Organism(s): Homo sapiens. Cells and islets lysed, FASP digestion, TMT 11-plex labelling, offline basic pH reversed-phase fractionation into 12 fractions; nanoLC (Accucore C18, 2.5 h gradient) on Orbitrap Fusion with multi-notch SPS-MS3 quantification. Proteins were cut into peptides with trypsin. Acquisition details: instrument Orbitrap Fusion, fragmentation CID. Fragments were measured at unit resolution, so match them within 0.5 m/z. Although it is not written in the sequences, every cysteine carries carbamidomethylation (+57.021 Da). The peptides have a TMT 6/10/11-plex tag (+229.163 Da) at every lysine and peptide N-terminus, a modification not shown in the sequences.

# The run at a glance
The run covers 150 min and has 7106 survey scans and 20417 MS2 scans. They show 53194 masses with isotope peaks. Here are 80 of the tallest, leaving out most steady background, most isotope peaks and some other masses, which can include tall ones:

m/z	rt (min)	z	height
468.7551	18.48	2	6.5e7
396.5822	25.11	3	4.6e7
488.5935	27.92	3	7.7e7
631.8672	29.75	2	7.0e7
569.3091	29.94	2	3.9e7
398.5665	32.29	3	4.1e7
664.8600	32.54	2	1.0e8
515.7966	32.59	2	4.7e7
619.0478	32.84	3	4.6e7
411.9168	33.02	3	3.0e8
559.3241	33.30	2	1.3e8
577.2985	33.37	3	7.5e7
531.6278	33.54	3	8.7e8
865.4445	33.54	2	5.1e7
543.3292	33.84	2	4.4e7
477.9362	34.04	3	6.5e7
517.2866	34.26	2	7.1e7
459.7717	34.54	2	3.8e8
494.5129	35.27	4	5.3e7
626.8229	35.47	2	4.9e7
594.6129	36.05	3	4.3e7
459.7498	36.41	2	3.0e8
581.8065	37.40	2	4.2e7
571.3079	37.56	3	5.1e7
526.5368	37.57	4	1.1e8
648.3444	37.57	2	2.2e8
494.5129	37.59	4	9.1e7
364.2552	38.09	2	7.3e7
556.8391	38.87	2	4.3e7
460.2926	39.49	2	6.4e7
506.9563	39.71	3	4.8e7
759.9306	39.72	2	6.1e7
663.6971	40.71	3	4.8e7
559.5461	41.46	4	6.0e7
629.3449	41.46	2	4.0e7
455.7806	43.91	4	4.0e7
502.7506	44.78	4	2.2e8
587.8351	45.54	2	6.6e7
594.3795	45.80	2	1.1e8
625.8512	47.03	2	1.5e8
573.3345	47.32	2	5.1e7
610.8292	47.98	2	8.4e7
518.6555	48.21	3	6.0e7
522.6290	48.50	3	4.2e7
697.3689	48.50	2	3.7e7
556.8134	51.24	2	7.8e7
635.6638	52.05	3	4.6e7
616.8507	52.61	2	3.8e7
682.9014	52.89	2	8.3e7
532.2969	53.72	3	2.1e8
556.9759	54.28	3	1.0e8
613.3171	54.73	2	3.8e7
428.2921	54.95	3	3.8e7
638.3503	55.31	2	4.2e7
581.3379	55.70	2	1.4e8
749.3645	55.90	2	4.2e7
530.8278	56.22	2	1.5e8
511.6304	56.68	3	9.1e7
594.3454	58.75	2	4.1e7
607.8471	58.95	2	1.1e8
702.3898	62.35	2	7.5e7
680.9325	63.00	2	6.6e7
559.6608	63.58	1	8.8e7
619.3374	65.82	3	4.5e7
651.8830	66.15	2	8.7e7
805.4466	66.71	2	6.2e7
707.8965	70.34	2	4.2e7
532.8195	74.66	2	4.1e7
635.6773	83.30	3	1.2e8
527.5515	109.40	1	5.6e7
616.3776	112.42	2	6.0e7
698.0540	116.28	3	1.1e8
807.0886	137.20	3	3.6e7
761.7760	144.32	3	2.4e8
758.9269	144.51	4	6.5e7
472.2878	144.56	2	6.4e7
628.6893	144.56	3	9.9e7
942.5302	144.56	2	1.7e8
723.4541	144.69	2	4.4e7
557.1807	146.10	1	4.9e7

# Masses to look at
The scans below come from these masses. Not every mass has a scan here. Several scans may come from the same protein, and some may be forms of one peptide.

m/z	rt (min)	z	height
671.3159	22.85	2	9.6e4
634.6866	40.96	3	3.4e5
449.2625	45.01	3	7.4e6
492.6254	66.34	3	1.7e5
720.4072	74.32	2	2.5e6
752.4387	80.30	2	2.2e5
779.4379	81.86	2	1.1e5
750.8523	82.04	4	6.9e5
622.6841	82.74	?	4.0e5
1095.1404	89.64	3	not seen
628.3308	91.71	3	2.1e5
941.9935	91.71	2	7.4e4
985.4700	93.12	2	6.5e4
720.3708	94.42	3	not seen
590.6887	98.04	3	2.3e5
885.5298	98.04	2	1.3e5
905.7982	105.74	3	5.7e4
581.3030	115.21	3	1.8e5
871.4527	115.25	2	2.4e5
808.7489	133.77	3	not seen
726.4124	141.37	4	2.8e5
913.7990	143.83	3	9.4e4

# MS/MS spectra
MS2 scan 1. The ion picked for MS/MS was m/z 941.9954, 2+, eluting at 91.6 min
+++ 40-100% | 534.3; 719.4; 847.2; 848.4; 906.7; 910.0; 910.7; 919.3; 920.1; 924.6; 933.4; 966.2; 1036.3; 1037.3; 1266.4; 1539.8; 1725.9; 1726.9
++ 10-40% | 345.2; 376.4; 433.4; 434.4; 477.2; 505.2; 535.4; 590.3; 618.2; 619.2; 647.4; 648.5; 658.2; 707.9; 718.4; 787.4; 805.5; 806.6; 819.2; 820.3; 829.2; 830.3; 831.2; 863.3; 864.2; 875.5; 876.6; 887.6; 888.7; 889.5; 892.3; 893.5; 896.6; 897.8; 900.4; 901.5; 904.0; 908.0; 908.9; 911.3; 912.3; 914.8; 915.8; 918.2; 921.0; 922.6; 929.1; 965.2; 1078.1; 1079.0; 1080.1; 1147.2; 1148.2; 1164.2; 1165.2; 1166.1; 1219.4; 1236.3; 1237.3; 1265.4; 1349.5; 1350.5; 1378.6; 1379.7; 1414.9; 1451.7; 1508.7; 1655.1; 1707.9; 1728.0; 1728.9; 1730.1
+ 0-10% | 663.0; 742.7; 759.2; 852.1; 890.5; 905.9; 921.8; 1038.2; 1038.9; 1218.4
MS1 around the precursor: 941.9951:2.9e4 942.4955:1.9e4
First choice: DCLTQACSALTGK
Conf.: 0.99
Not ruled out: none
From: ADP-ribosylation factor-related protein 1 (ARFRP1, Q13795)
Assigned peaks: 433.4 (y2) | 534.3 (y3) | 647.4 (y4) | 718.4 (y5) | 805.5 (y6) | 965.2 (y7) | 1036.3 (y8) | 1265.4 (y10) | 1378.6 (y11) | 345.2 (b1) | 505.2 (b2) | 618.2 (b3) | 847.2 (b5) | 918.2 (b6) | 1165.2 (b8) | 1236.3 (b9) | 1349.5 (b10) | 829.2 (b5-H2O) | 900.4 (b6-H2O) | 1148.2 (b8-NH3) | 1218.4 (b9-H2O) | 1219.4 (b9-NH3) | 590.3 (a3) | 819.2 (a5) | 434.4 (y2 isotope) | 535.4 (y3 isotope) | 619.2 (b3 isotope) | 648.5 (y4 isotope) | 1037.3 (y8 isotope) | 1166.1 (b8 isotope) | 1237.3 (b9 isotope)

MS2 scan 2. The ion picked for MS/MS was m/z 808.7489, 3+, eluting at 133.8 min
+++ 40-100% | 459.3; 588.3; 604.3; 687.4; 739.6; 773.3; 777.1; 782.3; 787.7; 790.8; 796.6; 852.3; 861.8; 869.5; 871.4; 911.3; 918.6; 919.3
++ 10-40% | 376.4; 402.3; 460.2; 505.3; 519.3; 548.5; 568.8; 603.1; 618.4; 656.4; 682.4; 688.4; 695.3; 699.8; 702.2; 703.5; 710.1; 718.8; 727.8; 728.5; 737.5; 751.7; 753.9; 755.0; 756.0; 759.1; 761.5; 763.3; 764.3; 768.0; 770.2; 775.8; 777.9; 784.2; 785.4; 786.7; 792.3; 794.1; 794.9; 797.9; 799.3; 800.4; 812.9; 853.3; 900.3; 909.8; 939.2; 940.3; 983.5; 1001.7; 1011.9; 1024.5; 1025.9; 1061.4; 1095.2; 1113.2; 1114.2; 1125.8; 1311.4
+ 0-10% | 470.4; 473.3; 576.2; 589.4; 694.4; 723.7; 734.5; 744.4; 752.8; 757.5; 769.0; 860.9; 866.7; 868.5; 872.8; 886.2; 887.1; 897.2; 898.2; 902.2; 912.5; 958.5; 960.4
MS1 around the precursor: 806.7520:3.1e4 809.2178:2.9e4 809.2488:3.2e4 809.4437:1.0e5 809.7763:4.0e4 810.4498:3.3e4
First choice: SCVYISSSPDEVALVEGVQR
Conf.: 0.99
Not ruled out: none
From: Phospholipid-transporting ATPase IH (ATP11A, P98196)
Assigned peaks: 402.3 (y3) | 459.3 (y4) | 588.3 (y5) | 687.4 (y6) | 800.4 (y7) | 871.4 (y8) | 656.4 (y12++) | 699.8 (y13++) | 576.2 (b3) | 852.3 (b5) | 727.8 (b11++) | 777.1 (b12++) | 812.9 (b13++) | 869.5 (b14++) | 919.3 (b15++) | 983.5 (b16++) | 1011.9 (b17++) | 1061.4 (b18++) | 1125.8 (b19++) | 460.2 (y4 isotope) | 589.4 (y5 isotope) | 688.4 (y6 isotope) | 853.3 (b5 isotope)

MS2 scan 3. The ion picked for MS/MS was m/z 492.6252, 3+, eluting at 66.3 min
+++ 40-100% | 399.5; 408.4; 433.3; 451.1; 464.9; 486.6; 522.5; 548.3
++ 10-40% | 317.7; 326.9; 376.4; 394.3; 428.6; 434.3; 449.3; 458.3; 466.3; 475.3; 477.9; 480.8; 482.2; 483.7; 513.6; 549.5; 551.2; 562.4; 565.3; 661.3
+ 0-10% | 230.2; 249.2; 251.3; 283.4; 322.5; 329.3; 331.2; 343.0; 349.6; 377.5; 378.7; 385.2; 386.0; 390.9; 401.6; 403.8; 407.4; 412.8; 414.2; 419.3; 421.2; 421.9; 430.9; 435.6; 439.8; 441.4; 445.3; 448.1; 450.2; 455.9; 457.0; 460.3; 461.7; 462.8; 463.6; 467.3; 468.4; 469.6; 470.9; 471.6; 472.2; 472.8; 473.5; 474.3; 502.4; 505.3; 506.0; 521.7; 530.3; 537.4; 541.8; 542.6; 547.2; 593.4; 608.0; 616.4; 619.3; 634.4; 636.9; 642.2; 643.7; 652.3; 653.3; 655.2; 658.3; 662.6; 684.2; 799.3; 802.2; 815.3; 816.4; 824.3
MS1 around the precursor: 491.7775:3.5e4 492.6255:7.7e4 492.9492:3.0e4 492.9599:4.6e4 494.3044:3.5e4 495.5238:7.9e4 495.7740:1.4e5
First choice: VHVSYLDGK
Conf.: 0.99
Not ruled out: none
From: TAF6-like RNA polymerase II p300/CBP-associated factor-associated factor 65 kDa subunit 6L (TAF6L, Q9Y6J9)
Assigned peaks: 376.4 (y1) | 433.3 (y2) | 548.3 (y3) | 661.3 (y4) | 412.8 (y5++) | 466.3 (b2) | 283.4 (b3++) | 652.3 (b4) | 326.9 (b4++) | 408.4 (b5++) | 464.9 (b6++) | 522.5 (b7++) | 317.7 (b4-H2O++) | 537.4 (a3) | 565.3 (b3 or y8-H2O++) | 486.6 (precursor-H2O+++) | 377.5 (y1 isotope) | 434.3 (y2 isotope) | 467.3 (b2 isotope) | 549.5 (y3 isotope) | 653.3 (b4 isotope)

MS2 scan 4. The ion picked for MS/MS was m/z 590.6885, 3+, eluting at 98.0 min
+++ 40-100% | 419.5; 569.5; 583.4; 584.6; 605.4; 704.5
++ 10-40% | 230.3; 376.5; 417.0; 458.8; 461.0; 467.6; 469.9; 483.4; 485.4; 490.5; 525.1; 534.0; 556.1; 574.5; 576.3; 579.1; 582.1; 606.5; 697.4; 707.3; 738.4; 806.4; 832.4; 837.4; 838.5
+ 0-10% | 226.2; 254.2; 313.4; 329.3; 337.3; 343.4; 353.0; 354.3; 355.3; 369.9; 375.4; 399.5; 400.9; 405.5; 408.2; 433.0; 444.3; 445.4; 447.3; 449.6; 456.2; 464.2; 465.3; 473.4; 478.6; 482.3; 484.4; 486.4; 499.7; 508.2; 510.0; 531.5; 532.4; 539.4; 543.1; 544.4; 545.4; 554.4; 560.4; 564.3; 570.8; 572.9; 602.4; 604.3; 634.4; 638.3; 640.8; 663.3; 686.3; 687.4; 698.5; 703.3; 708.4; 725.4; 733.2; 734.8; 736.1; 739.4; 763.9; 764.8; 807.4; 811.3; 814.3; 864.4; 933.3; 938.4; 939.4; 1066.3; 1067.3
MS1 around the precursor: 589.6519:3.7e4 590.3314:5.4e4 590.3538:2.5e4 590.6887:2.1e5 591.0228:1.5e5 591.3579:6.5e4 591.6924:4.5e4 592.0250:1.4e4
First choice: AALVPGVTQVDNK
Conf.: 0.99
Not ruled out: none
From: Ribosome assembly protein METTL17, mitochondrial (METTL17, Q9H7H0)
Assigned peaks: 376.5 (y1) | 490.5 (y2) | 605.4 (y3) | 704.5 (y4) | 832.4 (y5) | 417.0 (y5++) | 467.6 (y6++) | 485.4 (b3) | 584.6 (b4) | 738.4 (b6) | 837.4 (b7) | 419.5 (b7++) | 469.9 (b8++) | 534.0 (b9++) | 583.4 (b10++) | 473.4 (y2-NH3) | 687.4 (y4-NH3) | 461.0 (b8-H2O++) | 525.1 (b9-H2O++) | 574.5 (b10-H2O++) | 486.4 (b3 isotope) | 606.5 (y3 isotope) | 739.4 (b6 isotope) | 838.5 (b7 isotope)

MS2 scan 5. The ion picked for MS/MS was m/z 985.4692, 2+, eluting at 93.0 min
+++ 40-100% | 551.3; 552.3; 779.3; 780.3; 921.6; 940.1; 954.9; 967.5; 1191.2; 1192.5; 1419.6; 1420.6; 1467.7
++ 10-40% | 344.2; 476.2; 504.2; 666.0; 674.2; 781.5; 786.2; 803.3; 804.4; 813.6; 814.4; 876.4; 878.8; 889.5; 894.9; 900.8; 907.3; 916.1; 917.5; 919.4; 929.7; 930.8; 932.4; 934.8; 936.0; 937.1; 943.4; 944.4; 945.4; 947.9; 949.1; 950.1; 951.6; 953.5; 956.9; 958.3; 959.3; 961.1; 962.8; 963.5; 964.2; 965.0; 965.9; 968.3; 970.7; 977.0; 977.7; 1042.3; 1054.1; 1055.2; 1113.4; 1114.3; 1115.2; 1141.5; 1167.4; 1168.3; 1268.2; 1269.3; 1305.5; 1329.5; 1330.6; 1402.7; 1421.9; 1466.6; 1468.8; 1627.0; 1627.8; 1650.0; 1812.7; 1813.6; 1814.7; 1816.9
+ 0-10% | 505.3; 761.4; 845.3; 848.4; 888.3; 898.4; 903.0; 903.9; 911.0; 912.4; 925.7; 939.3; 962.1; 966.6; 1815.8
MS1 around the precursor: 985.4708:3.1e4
First choice: NCPTTICDLDTQFR
Conf.: 0.99
Not ruled out: none
From: Sortilin-related receptor (SORL1, Q92673)
Assigned peaks: 551.3 (y4) | 666.0 (y5) | 779.3 (y6) | 1054.1 (y8) | 1167.4 (y9) | 1466.6 (y12) | 344.2 (b1) | 504.2 (b2) | 803.3 (b5) | 1191.2 (b8) | 1419.6 (b10) | 786.2 (b5-NH3) | 898.4 (b6-H2O) | 476.2 (a2) | 674.2 (a4) | 888.3 (a6) | 505.3 (b2 isotope) | 552.3 (y4 isotope) | 780.3 (y6 isotope) | 804.4 (b5 isotope)

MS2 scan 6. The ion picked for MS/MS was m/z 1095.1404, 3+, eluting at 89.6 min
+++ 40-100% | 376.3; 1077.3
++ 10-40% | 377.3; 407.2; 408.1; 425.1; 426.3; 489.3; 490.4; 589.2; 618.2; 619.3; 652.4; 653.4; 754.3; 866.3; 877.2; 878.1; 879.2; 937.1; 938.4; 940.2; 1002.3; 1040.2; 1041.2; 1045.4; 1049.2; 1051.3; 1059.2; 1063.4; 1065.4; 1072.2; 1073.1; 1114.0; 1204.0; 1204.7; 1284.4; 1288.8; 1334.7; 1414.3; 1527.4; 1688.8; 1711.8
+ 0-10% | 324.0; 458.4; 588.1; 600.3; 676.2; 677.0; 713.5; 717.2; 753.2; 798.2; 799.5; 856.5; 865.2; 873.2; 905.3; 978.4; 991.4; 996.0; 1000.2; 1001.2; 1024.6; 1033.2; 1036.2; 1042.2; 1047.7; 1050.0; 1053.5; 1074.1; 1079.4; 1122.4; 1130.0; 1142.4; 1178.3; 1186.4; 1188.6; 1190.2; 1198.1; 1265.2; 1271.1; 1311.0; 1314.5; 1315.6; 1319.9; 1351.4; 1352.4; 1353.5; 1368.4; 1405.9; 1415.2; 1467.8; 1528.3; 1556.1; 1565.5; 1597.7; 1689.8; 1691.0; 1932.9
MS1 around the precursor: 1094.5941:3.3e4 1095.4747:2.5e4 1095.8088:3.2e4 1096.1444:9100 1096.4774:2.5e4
First choice: LEQLCQAGGQCVDEDSSHYCVCPEGR
Conf.: 0.99
Not ruled out: none
From: Neurogenic locus notch homolog protein 3 (NOTCH3, Q9UM47)
Assigned peaks: 458.4 (y4) | 618.2 (y5) | 717.2 (y6) | 877.2 (y7) | 589.2 (y9++) | 1351.4 (y11) | 676.2 (y11++) | 905.3 (y15++) | 938.4 (y24+++) | 713.5 (b4) | 873.2 (b5) | 1314.5 (b10) | 1688.8 (b13) | 1932.9 (b15) | 1122.4 (b18++) | 1204.0 (b19++) | 1284.4 (b20++) | 1689.8 (b13 isotope)

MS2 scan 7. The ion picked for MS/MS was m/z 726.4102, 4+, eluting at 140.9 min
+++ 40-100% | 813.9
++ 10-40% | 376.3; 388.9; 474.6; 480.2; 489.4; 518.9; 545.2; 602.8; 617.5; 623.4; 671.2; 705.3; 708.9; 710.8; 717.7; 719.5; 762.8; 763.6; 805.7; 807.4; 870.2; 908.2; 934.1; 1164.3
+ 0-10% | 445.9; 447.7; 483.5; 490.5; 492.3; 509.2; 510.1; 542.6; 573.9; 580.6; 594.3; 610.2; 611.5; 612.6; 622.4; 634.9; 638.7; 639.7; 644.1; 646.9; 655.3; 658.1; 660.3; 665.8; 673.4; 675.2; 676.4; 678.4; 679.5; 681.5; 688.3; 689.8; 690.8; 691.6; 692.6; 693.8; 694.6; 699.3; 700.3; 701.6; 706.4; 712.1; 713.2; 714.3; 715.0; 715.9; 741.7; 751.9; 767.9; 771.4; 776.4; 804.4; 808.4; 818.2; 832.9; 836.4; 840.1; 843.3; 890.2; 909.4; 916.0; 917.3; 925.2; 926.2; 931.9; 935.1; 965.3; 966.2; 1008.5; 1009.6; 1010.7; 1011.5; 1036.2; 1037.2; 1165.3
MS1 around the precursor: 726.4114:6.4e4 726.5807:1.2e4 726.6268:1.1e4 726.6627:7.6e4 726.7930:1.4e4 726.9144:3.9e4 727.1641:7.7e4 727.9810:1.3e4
First choice: VYWETGAQITSPHDKEILK
Conf.: 0.99
Not ruled out: none
From: Glucose 1,6-bisphosphate synthase (PGM2L1, Q6PCE3)
Assigned peaks: 376.3 (y1) | 489.4 (y2) | 545.2 (y5++) | 671.2 (y7++) | 719.5 (y8++) | 762.8 (y9++) | 813.9 (y10++) | 870.2 (y11++) | 580.6 (y11+++) | 934.1 (y12++) | 623.4 (y12+++) | 492.3 (b2) | 678.4 (b3) | 807.4 (b4) | 639.7 (b9++) | 689.8 (b10++) | 767.9 (b16+++) | 805.7 (b17+++) | 908.2 (b14++ or b5) | 490.5 (y2 isotope) | 679.5 (b3 isotope) | 808.4 (b4 isotope)

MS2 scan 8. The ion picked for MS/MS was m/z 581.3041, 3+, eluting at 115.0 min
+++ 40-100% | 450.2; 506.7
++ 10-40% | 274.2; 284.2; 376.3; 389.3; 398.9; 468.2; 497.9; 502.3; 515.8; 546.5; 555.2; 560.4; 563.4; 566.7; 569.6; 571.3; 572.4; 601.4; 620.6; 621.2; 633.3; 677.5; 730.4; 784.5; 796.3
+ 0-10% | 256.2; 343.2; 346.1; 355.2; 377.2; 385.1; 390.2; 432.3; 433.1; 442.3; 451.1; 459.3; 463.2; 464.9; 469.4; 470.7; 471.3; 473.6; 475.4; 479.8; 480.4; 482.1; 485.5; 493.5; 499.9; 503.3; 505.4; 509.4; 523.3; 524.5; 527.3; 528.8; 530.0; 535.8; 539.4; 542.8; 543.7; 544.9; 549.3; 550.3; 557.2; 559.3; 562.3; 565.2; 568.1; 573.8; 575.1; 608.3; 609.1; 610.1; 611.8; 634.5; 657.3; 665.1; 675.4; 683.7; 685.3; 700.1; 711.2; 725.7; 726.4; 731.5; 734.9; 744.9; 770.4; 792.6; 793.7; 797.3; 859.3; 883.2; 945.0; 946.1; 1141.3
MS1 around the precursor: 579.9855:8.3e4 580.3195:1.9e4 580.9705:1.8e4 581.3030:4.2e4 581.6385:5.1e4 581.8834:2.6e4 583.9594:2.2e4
First choice: QFAGYSEEVLDVR
Conf.: 0.99
Not ruled out: none
From: Transducin beta-like protein 3 (TBL3, Q12788)
Assigned peaks: 274.2 (y2) | 389.3 (y3) | 502.3 (y4) | 601.4 (y5) | 730.4 (y6) | 473.6 (y8++) | 555.2 (y9++) | 633.3 (b4) | 796.3 (b5) | 398.9 (b5++) | 506.7 (b7++) | 571.3 (b8++) | 621.2 (b9++) | 677.5 (b10++) | 784.5 (b12++) | 256.2 (y2-H2O) | 546.5 (y9-H2O++) | 559.3 (b3-NH3) | 497.9 (b7-H2O++) | 390.2 (y3 isotope) | 503.3 (y4 isotope) | 634.5 (b4 isotope) | 731.5 (y6 isotope) | 797.3 (b5 isotope)

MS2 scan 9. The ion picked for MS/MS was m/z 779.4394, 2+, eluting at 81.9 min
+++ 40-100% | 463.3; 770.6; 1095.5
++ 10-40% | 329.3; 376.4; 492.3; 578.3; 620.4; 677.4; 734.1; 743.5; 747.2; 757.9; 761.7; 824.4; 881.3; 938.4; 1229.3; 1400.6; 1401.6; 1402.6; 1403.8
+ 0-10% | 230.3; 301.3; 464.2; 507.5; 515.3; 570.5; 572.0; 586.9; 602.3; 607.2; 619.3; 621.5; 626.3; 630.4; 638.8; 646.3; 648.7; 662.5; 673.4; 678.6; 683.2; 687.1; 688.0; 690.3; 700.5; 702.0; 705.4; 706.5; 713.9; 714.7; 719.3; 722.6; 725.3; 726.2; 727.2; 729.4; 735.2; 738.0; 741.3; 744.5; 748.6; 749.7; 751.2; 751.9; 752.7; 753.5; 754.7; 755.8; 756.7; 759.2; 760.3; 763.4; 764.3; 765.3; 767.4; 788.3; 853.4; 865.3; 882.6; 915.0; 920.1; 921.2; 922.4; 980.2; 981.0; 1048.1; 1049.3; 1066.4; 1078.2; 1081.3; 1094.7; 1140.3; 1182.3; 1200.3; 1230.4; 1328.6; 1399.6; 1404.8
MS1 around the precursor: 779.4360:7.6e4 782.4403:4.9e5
First choice: VYQNFVDSK
Conf.: 0.99
Not ruled out: none
From: DNA excision repair protein ERCC-6 (ERCC6, Q03468)
Assigned peaks: 376.4 (y1) | 463.3 (y2) | 578.3 (y3) | 677.4 (y4) | 824.4 (y5) | 938.4 (y6) | 1229.3 (y8) | 329.3 (b1) | 492.3 (b2) | 620.4 (b3) | 881.3 (b5) | 1095.5 (b7) | 602.3 (b3-H2O) | 301.3 (a1) | 770.6 (precursor-H2O++) | 621.5 (b3 isotope) | 1230.4 (y8 isotope)

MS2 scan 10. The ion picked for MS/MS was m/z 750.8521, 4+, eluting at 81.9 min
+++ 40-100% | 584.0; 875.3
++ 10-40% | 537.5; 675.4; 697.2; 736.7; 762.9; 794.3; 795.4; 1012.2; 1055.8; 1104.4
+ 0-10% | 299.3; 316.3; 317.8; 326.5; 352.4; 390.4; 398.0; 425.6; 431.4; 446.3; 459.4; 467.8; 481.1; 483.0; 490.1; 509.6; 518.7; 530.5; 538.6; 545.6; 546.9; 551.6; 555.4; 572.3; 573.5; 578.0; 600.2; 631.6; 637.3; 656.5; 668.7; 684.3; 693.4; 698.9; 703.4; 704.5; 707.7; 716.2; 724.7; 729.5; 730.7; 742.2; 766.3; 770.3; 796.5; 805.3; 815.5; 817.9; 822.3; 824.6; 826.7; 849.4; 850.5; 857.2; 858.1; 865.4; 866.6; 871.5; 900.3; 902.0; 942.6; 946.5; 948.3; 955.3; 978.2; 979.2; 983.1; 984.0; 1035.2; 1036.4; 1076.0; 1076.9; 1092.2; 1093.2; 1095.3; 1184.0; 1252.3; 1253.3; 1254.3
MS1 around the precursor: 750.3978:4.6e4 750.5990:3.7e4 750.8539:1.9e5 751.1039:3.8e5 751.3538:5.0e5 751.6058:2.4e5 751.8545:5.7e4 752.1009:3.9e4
First choice: CFPCPSGGCPQMGHYADRYPGK
Conf.: 0.99
Not ruled out: none
From: Pancreatic triacylglycerol lipase (PNLIP, P16233)
Assigned peaks: 693.4 (y4) | 849.4 (y5) | 697.2 (y10++) | 762.9 (y11++) | 826.7 (y12++) | 875.3 (y13++) | 584.0 (y13+++) | 955.3 (y14++) | 1012.2 (y16++) | 1055.8 (y17++) | 1104.4 (y18++) | 736.7 (y18+++) | 794.3 (b4) | 1252.3 (b9) | 902.0 (b14++) | 795.4 (b4 isotope) | 850.5 (y5 isotope) | 1253.3 (b9 isotope)

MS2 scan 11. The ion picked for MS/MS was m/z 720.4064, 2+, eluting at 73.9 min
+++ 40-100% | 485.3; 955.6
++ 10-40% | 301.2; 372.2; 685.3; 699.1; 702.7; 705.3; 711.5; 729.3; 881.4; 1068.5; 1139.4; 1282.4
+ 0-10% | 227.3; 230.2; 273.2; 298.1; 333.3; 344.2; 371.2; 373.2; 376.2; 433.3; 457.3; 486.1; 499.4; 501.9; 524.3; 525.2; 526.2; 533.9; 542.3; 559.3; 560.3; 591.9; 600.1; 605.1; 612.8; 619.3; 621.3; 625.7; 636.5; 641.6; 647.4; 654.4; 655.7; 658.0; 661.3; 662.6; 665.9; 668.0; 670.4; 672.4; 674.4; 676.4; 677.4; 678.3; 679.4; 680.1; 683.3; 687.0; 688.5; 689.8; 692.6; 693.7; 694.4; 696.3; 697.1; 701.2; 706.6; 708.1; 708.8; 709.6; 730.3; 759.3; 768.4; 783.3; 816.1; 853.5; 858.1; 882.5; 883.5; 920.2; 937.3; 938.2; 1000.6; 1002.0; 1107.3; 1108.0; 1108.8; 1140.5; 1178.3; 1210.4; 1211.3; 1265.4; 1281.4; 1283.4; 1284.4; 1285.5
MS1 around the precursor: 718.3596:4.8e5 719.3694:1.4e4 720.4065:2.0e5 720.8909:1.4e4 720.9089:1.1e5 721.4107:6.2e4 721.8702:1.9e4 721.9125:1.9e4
First choice: AALPEGLPEASR
Conf.: 0.99
Not ruled out: none
From: Growth/differentiation factor 15 (GDF15, Q99988)
Assigned peaks: 333.3 (y3) | 559.3 (y5) | 672.4 (y6) | 729.3 (y7) | 955.6 (y9) | 1068.5 (y10) | 1139.4 (y11) | 301.2 (b1) | 372.2 (b2) | 485.3 (b3) | 768.4 (b6) | 881.4 (b7) | 542.3 (y5-NH3) | 273.2 (a1) | 344.2 (a2) | 457.3 (a3) | 683.3 (a5) | 853.5 (a7) | 373.2 (b2 isotope) | 486.1 (b3 isotope) | 560.3 (y5 isotope) | 730.3 (y7 isotope) | 882.5 (b7 isotope) | 1140.5 (y11 isotope)

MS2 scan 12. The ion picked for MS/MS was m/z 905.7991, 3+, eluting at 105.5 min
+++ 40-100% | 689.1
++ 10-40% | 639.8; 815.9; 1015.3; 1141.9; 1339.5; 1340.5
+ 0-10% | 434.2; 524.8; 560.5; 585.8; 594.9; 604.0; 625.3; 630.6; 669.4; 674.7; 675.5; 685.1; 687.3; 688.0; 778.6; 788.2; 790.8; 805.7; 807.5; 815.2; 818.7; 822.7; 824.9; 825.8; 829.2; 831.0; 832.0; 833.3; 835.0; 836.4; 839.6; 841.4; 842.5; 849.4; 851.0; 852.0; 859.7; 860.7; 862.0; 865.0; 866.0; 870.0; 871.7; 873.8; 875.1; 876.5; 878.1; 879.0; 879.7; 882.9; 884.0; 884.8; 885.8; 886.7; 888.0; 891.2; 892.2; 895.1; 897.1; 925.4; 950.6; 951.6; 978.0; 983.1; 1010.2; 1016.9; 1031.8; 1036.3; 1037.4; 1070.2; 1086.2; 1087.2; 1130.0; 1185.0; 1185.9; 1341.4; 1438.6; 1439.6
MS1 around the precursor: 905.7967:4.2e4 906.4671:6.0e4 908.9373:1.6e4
First choice: RIADYEAASAVPGVAAEQPGVSPSGS
Conf.: 0.99
Not ruled out: none
From: Mitochondrial import inner membrane translocase subunit Tim10 B (TIMM10B, Q9Y5J6)
Assigned peaks: 687.3 (y8) | 815.2 (y9) | 1015.3 (y11) | 1086.2 (y12) | 1339.5 (y15) | 639.8 (b10++) | 689.1 (b11++) | 815.9 (b14++) | 851.0 (b15++) | 1141.9 (b21++) | 1185.0 (b22++) | 1087.2 (y12 isotope) | 1340.5 (y15 isotope)

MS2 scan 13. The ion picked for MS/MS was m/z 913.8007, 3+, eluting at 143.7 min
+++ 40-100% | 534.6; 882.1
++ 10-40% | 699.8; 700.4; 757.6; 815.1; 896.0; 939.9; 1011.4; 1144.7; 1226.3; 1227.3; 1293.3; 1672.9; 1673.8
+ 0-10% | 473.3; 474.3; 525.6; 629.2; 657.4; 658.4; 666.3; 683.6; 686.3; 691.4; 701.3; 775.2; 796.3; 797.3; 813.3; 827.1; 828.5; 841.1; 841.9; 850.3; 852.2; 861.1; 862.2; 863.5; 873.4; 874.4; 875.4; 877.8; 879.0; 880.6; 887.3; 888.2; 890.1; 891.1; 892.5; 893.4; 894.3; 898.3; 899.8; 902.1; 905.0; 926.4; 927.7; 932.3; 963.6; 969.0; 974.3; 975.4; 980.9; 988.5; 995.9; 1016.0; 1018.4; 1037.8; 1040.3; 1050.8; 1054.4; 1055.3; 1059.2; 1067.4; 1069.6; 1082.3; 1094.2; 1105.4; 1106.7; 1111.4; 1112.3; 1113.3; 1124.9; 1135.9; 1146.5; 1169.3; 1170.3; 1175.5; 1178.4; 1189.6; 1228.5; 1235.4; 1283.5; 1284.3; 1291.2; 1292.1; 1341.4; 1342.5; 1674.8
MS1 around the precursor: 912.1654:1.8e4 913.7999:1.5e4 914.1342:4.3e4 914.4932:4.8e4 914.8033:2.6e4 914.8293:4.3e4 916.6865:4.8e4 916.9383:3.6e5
First choice: CYLFGGLAN[Deamidated]DSEDPKNNIPR
Conf.: 0.98
Not ruled out: none
From: Host cell factor 1 (HCFC1, P51610)
Assigned peaks: 1067.4 (y7) | 534.6 (y7++) | 699.8 (y10++) | 757.6 (y11++) | 815.1 (y12++) | 850.3 (y13++) | 1175.5 (y19++) | 666.3 (b3) | 813.3 (b4) | 1040.3 (b7) | 1111.4 (b8) | 1226.3 (b9) | 1341.4 (b10) | 1672.9 (b13) | 686.3 (y17-H2O+++ or y17-NH3+++) | 1227.3 (b9 isotope) | 1342.5 (b10 isotope) | 1673.8 (b13 isotope)

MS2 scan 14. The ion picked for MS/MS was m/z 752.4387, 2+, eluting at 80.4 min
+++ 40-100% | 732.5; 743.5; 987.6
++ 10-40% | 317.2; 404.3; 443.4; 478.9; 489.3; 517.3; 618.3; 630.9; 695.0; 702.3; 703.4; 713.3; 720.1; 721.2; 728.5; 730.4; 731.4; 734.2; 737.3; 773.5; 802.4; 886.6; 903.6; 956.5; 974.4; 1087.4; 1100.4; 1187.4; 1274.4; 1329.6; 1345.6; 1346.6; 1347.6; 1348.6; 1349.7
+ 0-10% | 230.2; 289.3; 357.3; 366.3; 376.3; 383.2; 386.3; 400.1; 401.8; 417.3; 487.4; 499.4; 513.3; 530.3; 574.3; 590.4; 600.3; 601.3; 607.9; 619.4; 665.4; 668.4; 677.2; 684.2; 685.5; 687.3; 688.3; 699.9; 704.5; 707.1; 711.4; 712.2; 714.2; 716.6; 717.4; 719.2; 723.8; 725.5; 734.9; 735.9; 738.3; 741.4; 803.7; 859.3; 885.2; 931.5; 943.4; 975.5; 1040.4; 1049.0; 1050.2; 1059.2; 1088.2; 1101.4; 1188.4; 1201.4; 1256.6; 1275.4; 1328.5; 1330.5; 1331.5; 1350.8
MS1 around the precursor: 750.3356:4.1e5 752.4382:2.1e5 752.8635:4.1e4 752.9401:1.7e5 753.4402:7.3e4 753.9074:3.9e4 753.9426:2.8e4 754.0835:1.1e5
First choice: SSLTLATAINQR
Conf.: 0.99
Not ruled out: none
From: E3 ubiquitin-protein ligase RNF213 (RNF213, Q63HN8)
Assigned peaks: 417.3 (y3) | 530.3 (y4) | 601.3 (y5) | 702.3 (y6) | 773.5 (y7) | 886.6 (y8) | 987.6 (y9) | 1100.4 (y10) | 317.2 (b1) | 404.3 (b2) | 517.3 (b3) | 618.3 (b4) | 802.4 (b6) | 903.6 (b7) | 974.4 (b8) | 1329.6 (b11) | 400.1 (y3-NH3) | 684.2 (y6-H2O) | 386.3 (b2-H2O) | 499.4 (b3-H2O) | 600.3 (b4-H2O) | 713.3 (b5-H2O) | 956.5 (b8-H2O) | 289.3 (a1) | 376.3 (a2) | 489.3 (a3) | 590.4 (a4) | 743.5 (precursor-H2O++) | 619.4 (b4 isotope) | 714.2 (b5-H2O isotope) | 975.5 (b8 isotope) | 1101.4 (y10 isotope) | 1330.5 (b11 isotope)

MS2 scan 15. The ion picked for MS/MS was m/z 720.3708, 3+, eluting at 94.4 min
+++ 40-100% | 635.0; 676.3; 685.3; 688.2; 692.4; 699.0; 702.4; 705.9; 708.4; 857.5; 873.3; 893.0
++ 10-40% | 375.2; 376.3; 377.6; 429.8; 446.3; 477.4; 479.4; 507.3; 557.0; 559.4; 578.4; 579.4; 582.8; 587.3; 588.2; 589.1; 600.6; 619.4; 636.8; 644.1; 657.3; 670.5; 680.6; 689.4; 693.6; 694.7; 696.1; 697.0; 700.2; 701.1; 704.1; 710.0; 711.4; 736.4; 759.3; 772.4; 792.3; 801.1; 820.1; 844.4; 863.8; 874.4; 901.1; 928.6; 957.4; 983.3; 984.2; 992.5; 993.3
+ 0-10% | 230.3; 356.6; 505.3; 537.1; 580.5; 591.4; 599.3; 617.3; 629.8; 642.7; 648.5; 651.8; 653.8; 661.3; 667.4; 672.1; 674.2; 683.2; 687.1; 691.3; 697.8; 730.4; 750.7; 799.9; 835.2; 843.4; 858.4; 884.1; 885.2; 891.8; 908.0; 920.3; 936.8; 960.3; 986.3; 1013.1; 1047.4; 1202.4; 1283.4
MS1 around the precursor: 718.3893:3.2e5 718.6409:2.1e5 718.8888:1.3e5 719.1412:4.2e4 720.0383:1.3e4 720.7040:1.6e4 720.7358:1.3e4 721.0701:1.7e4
First choice: SPENPMQVSSTGNELAIR
Conf.: 0.90
Not ruled out: none
From: Cubilin (CUBN, O60494)
Assigned peaks: 772.4 (y7) | 960.3 (y9) | 1047.4 (y10) | 657.3 (b4) | 600.6 (b9++) | 644.1 (b10++) | 844.4 (b14++) | 901.1 (b15++) | 993.3 (b17++) | 736.4 (b5-H2O) | 635.0 (b10-H2O++) | 685.3 (b11-H2O++) | 984.2 (b17-H2O++) | 873.3 (y8 or y16++)

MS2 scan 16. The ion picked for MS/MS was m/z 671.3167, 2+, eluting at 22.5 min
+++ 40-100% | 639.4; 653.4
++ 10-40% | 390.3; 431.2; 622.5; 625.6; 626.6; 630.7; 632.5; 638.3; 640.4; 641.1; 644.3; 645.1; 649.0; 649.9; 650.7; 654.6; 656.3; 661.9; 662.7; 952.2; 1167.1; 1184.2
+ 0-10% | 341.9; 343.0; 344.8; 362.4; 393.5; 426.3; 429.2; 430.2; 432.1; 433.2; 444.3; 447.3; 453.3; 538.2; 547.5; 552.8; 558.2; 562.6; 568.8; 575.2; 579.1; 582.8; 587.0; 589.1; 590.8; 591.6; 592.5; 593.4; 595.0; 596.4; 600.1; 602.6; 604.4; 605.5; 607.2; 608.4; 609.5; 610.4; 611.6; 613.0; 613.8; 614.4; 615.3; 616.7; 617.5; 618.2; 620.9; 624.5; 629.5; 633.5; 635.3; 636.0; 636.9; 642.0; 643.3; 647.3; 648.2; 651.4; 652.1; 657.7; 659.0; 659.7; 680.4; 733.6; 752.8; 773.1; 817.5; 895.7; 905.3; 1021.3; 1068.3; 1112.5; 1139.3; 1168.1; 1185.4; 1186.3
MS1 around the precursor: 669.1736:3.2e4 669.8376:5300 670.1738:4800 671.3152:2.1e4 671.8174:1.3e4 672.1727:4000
First choice: CGPCNSYVR
Conf.: 0.90
Not ruled out: none
Assigned peaks: 638.3 (y5) | 952.2 (y8) | 390.3 (b1) | 905.3 (b6) | 1068.3 (b7) | 429.2 (b2-H2O) | 661.9 (precursor-H2O++)

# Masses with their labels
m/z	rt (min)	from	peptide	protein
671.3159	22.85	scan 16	CGPCNSYVR	-
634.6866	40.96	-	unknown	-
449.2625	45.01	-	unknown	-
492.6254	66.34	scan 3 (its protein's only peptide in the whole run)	VHVSYLDGK	TAF6L (rests on one peptide)
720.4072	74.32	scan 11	AALPEGLPEASR	GDF15
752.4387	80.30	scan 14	SSLTLATAINQR	RNF213
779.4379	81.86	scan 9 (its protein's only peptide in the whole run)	VYQNFVDSK	ERCC6 (rests on one peptide)
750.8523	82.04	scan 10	CFPCPSGGCPQMGHYADRYPGK	PNLIP
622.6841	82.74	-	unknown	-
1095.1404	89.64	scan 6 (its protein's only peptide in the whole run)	LEQLCQAGGQCVDEDSSHYCVCPEGR	NOTCH3 (rests on one peptide)
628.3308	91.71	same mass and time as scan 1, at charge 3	DCLTQACSALTGK	ARFRP1
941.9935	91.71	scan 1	DCLTQACSALTGK	ARFRP1
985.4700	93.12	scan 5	NCPTTICDLDTQFR	SORL1
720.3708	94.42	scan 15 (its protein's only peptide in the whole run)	SPENPMQVSSTGNELAIR	CUBN (rests on one peptide)
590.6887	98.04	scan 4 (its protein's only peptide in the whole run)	AALVPGVTQVDNK	METTL17 (rests on one peptide)
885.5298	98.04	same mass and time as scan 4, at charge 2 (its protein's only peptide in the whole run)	AALVPGVTQVDNK	METTL17 (rests on one peptide)
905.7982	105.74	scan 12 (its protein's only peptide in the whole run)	RIADYEAASAVPGVAAEQPGVSPSGS	TIMM10B (rests on one peptide)
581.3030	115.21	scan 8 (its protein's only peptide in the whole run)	QFAGYSEEVLDVR	TBL3 (rests on one peptide)
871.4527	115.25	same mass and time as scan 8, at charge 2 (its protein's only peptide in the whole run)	QFAGYSEEVLDVR	TBL3 (rests on one peptide)
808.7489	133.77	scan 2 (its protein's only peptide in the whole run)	SCVYISSSPDEVALVEGVQR	ATP11A (rests on one peptide)
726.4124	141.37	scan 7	VYWETGAQITSPHDKEILK	PGM2L1
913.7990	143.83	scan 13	CYLFGGLAN[Deamidated]DSEDPKNNIPR	HCFC1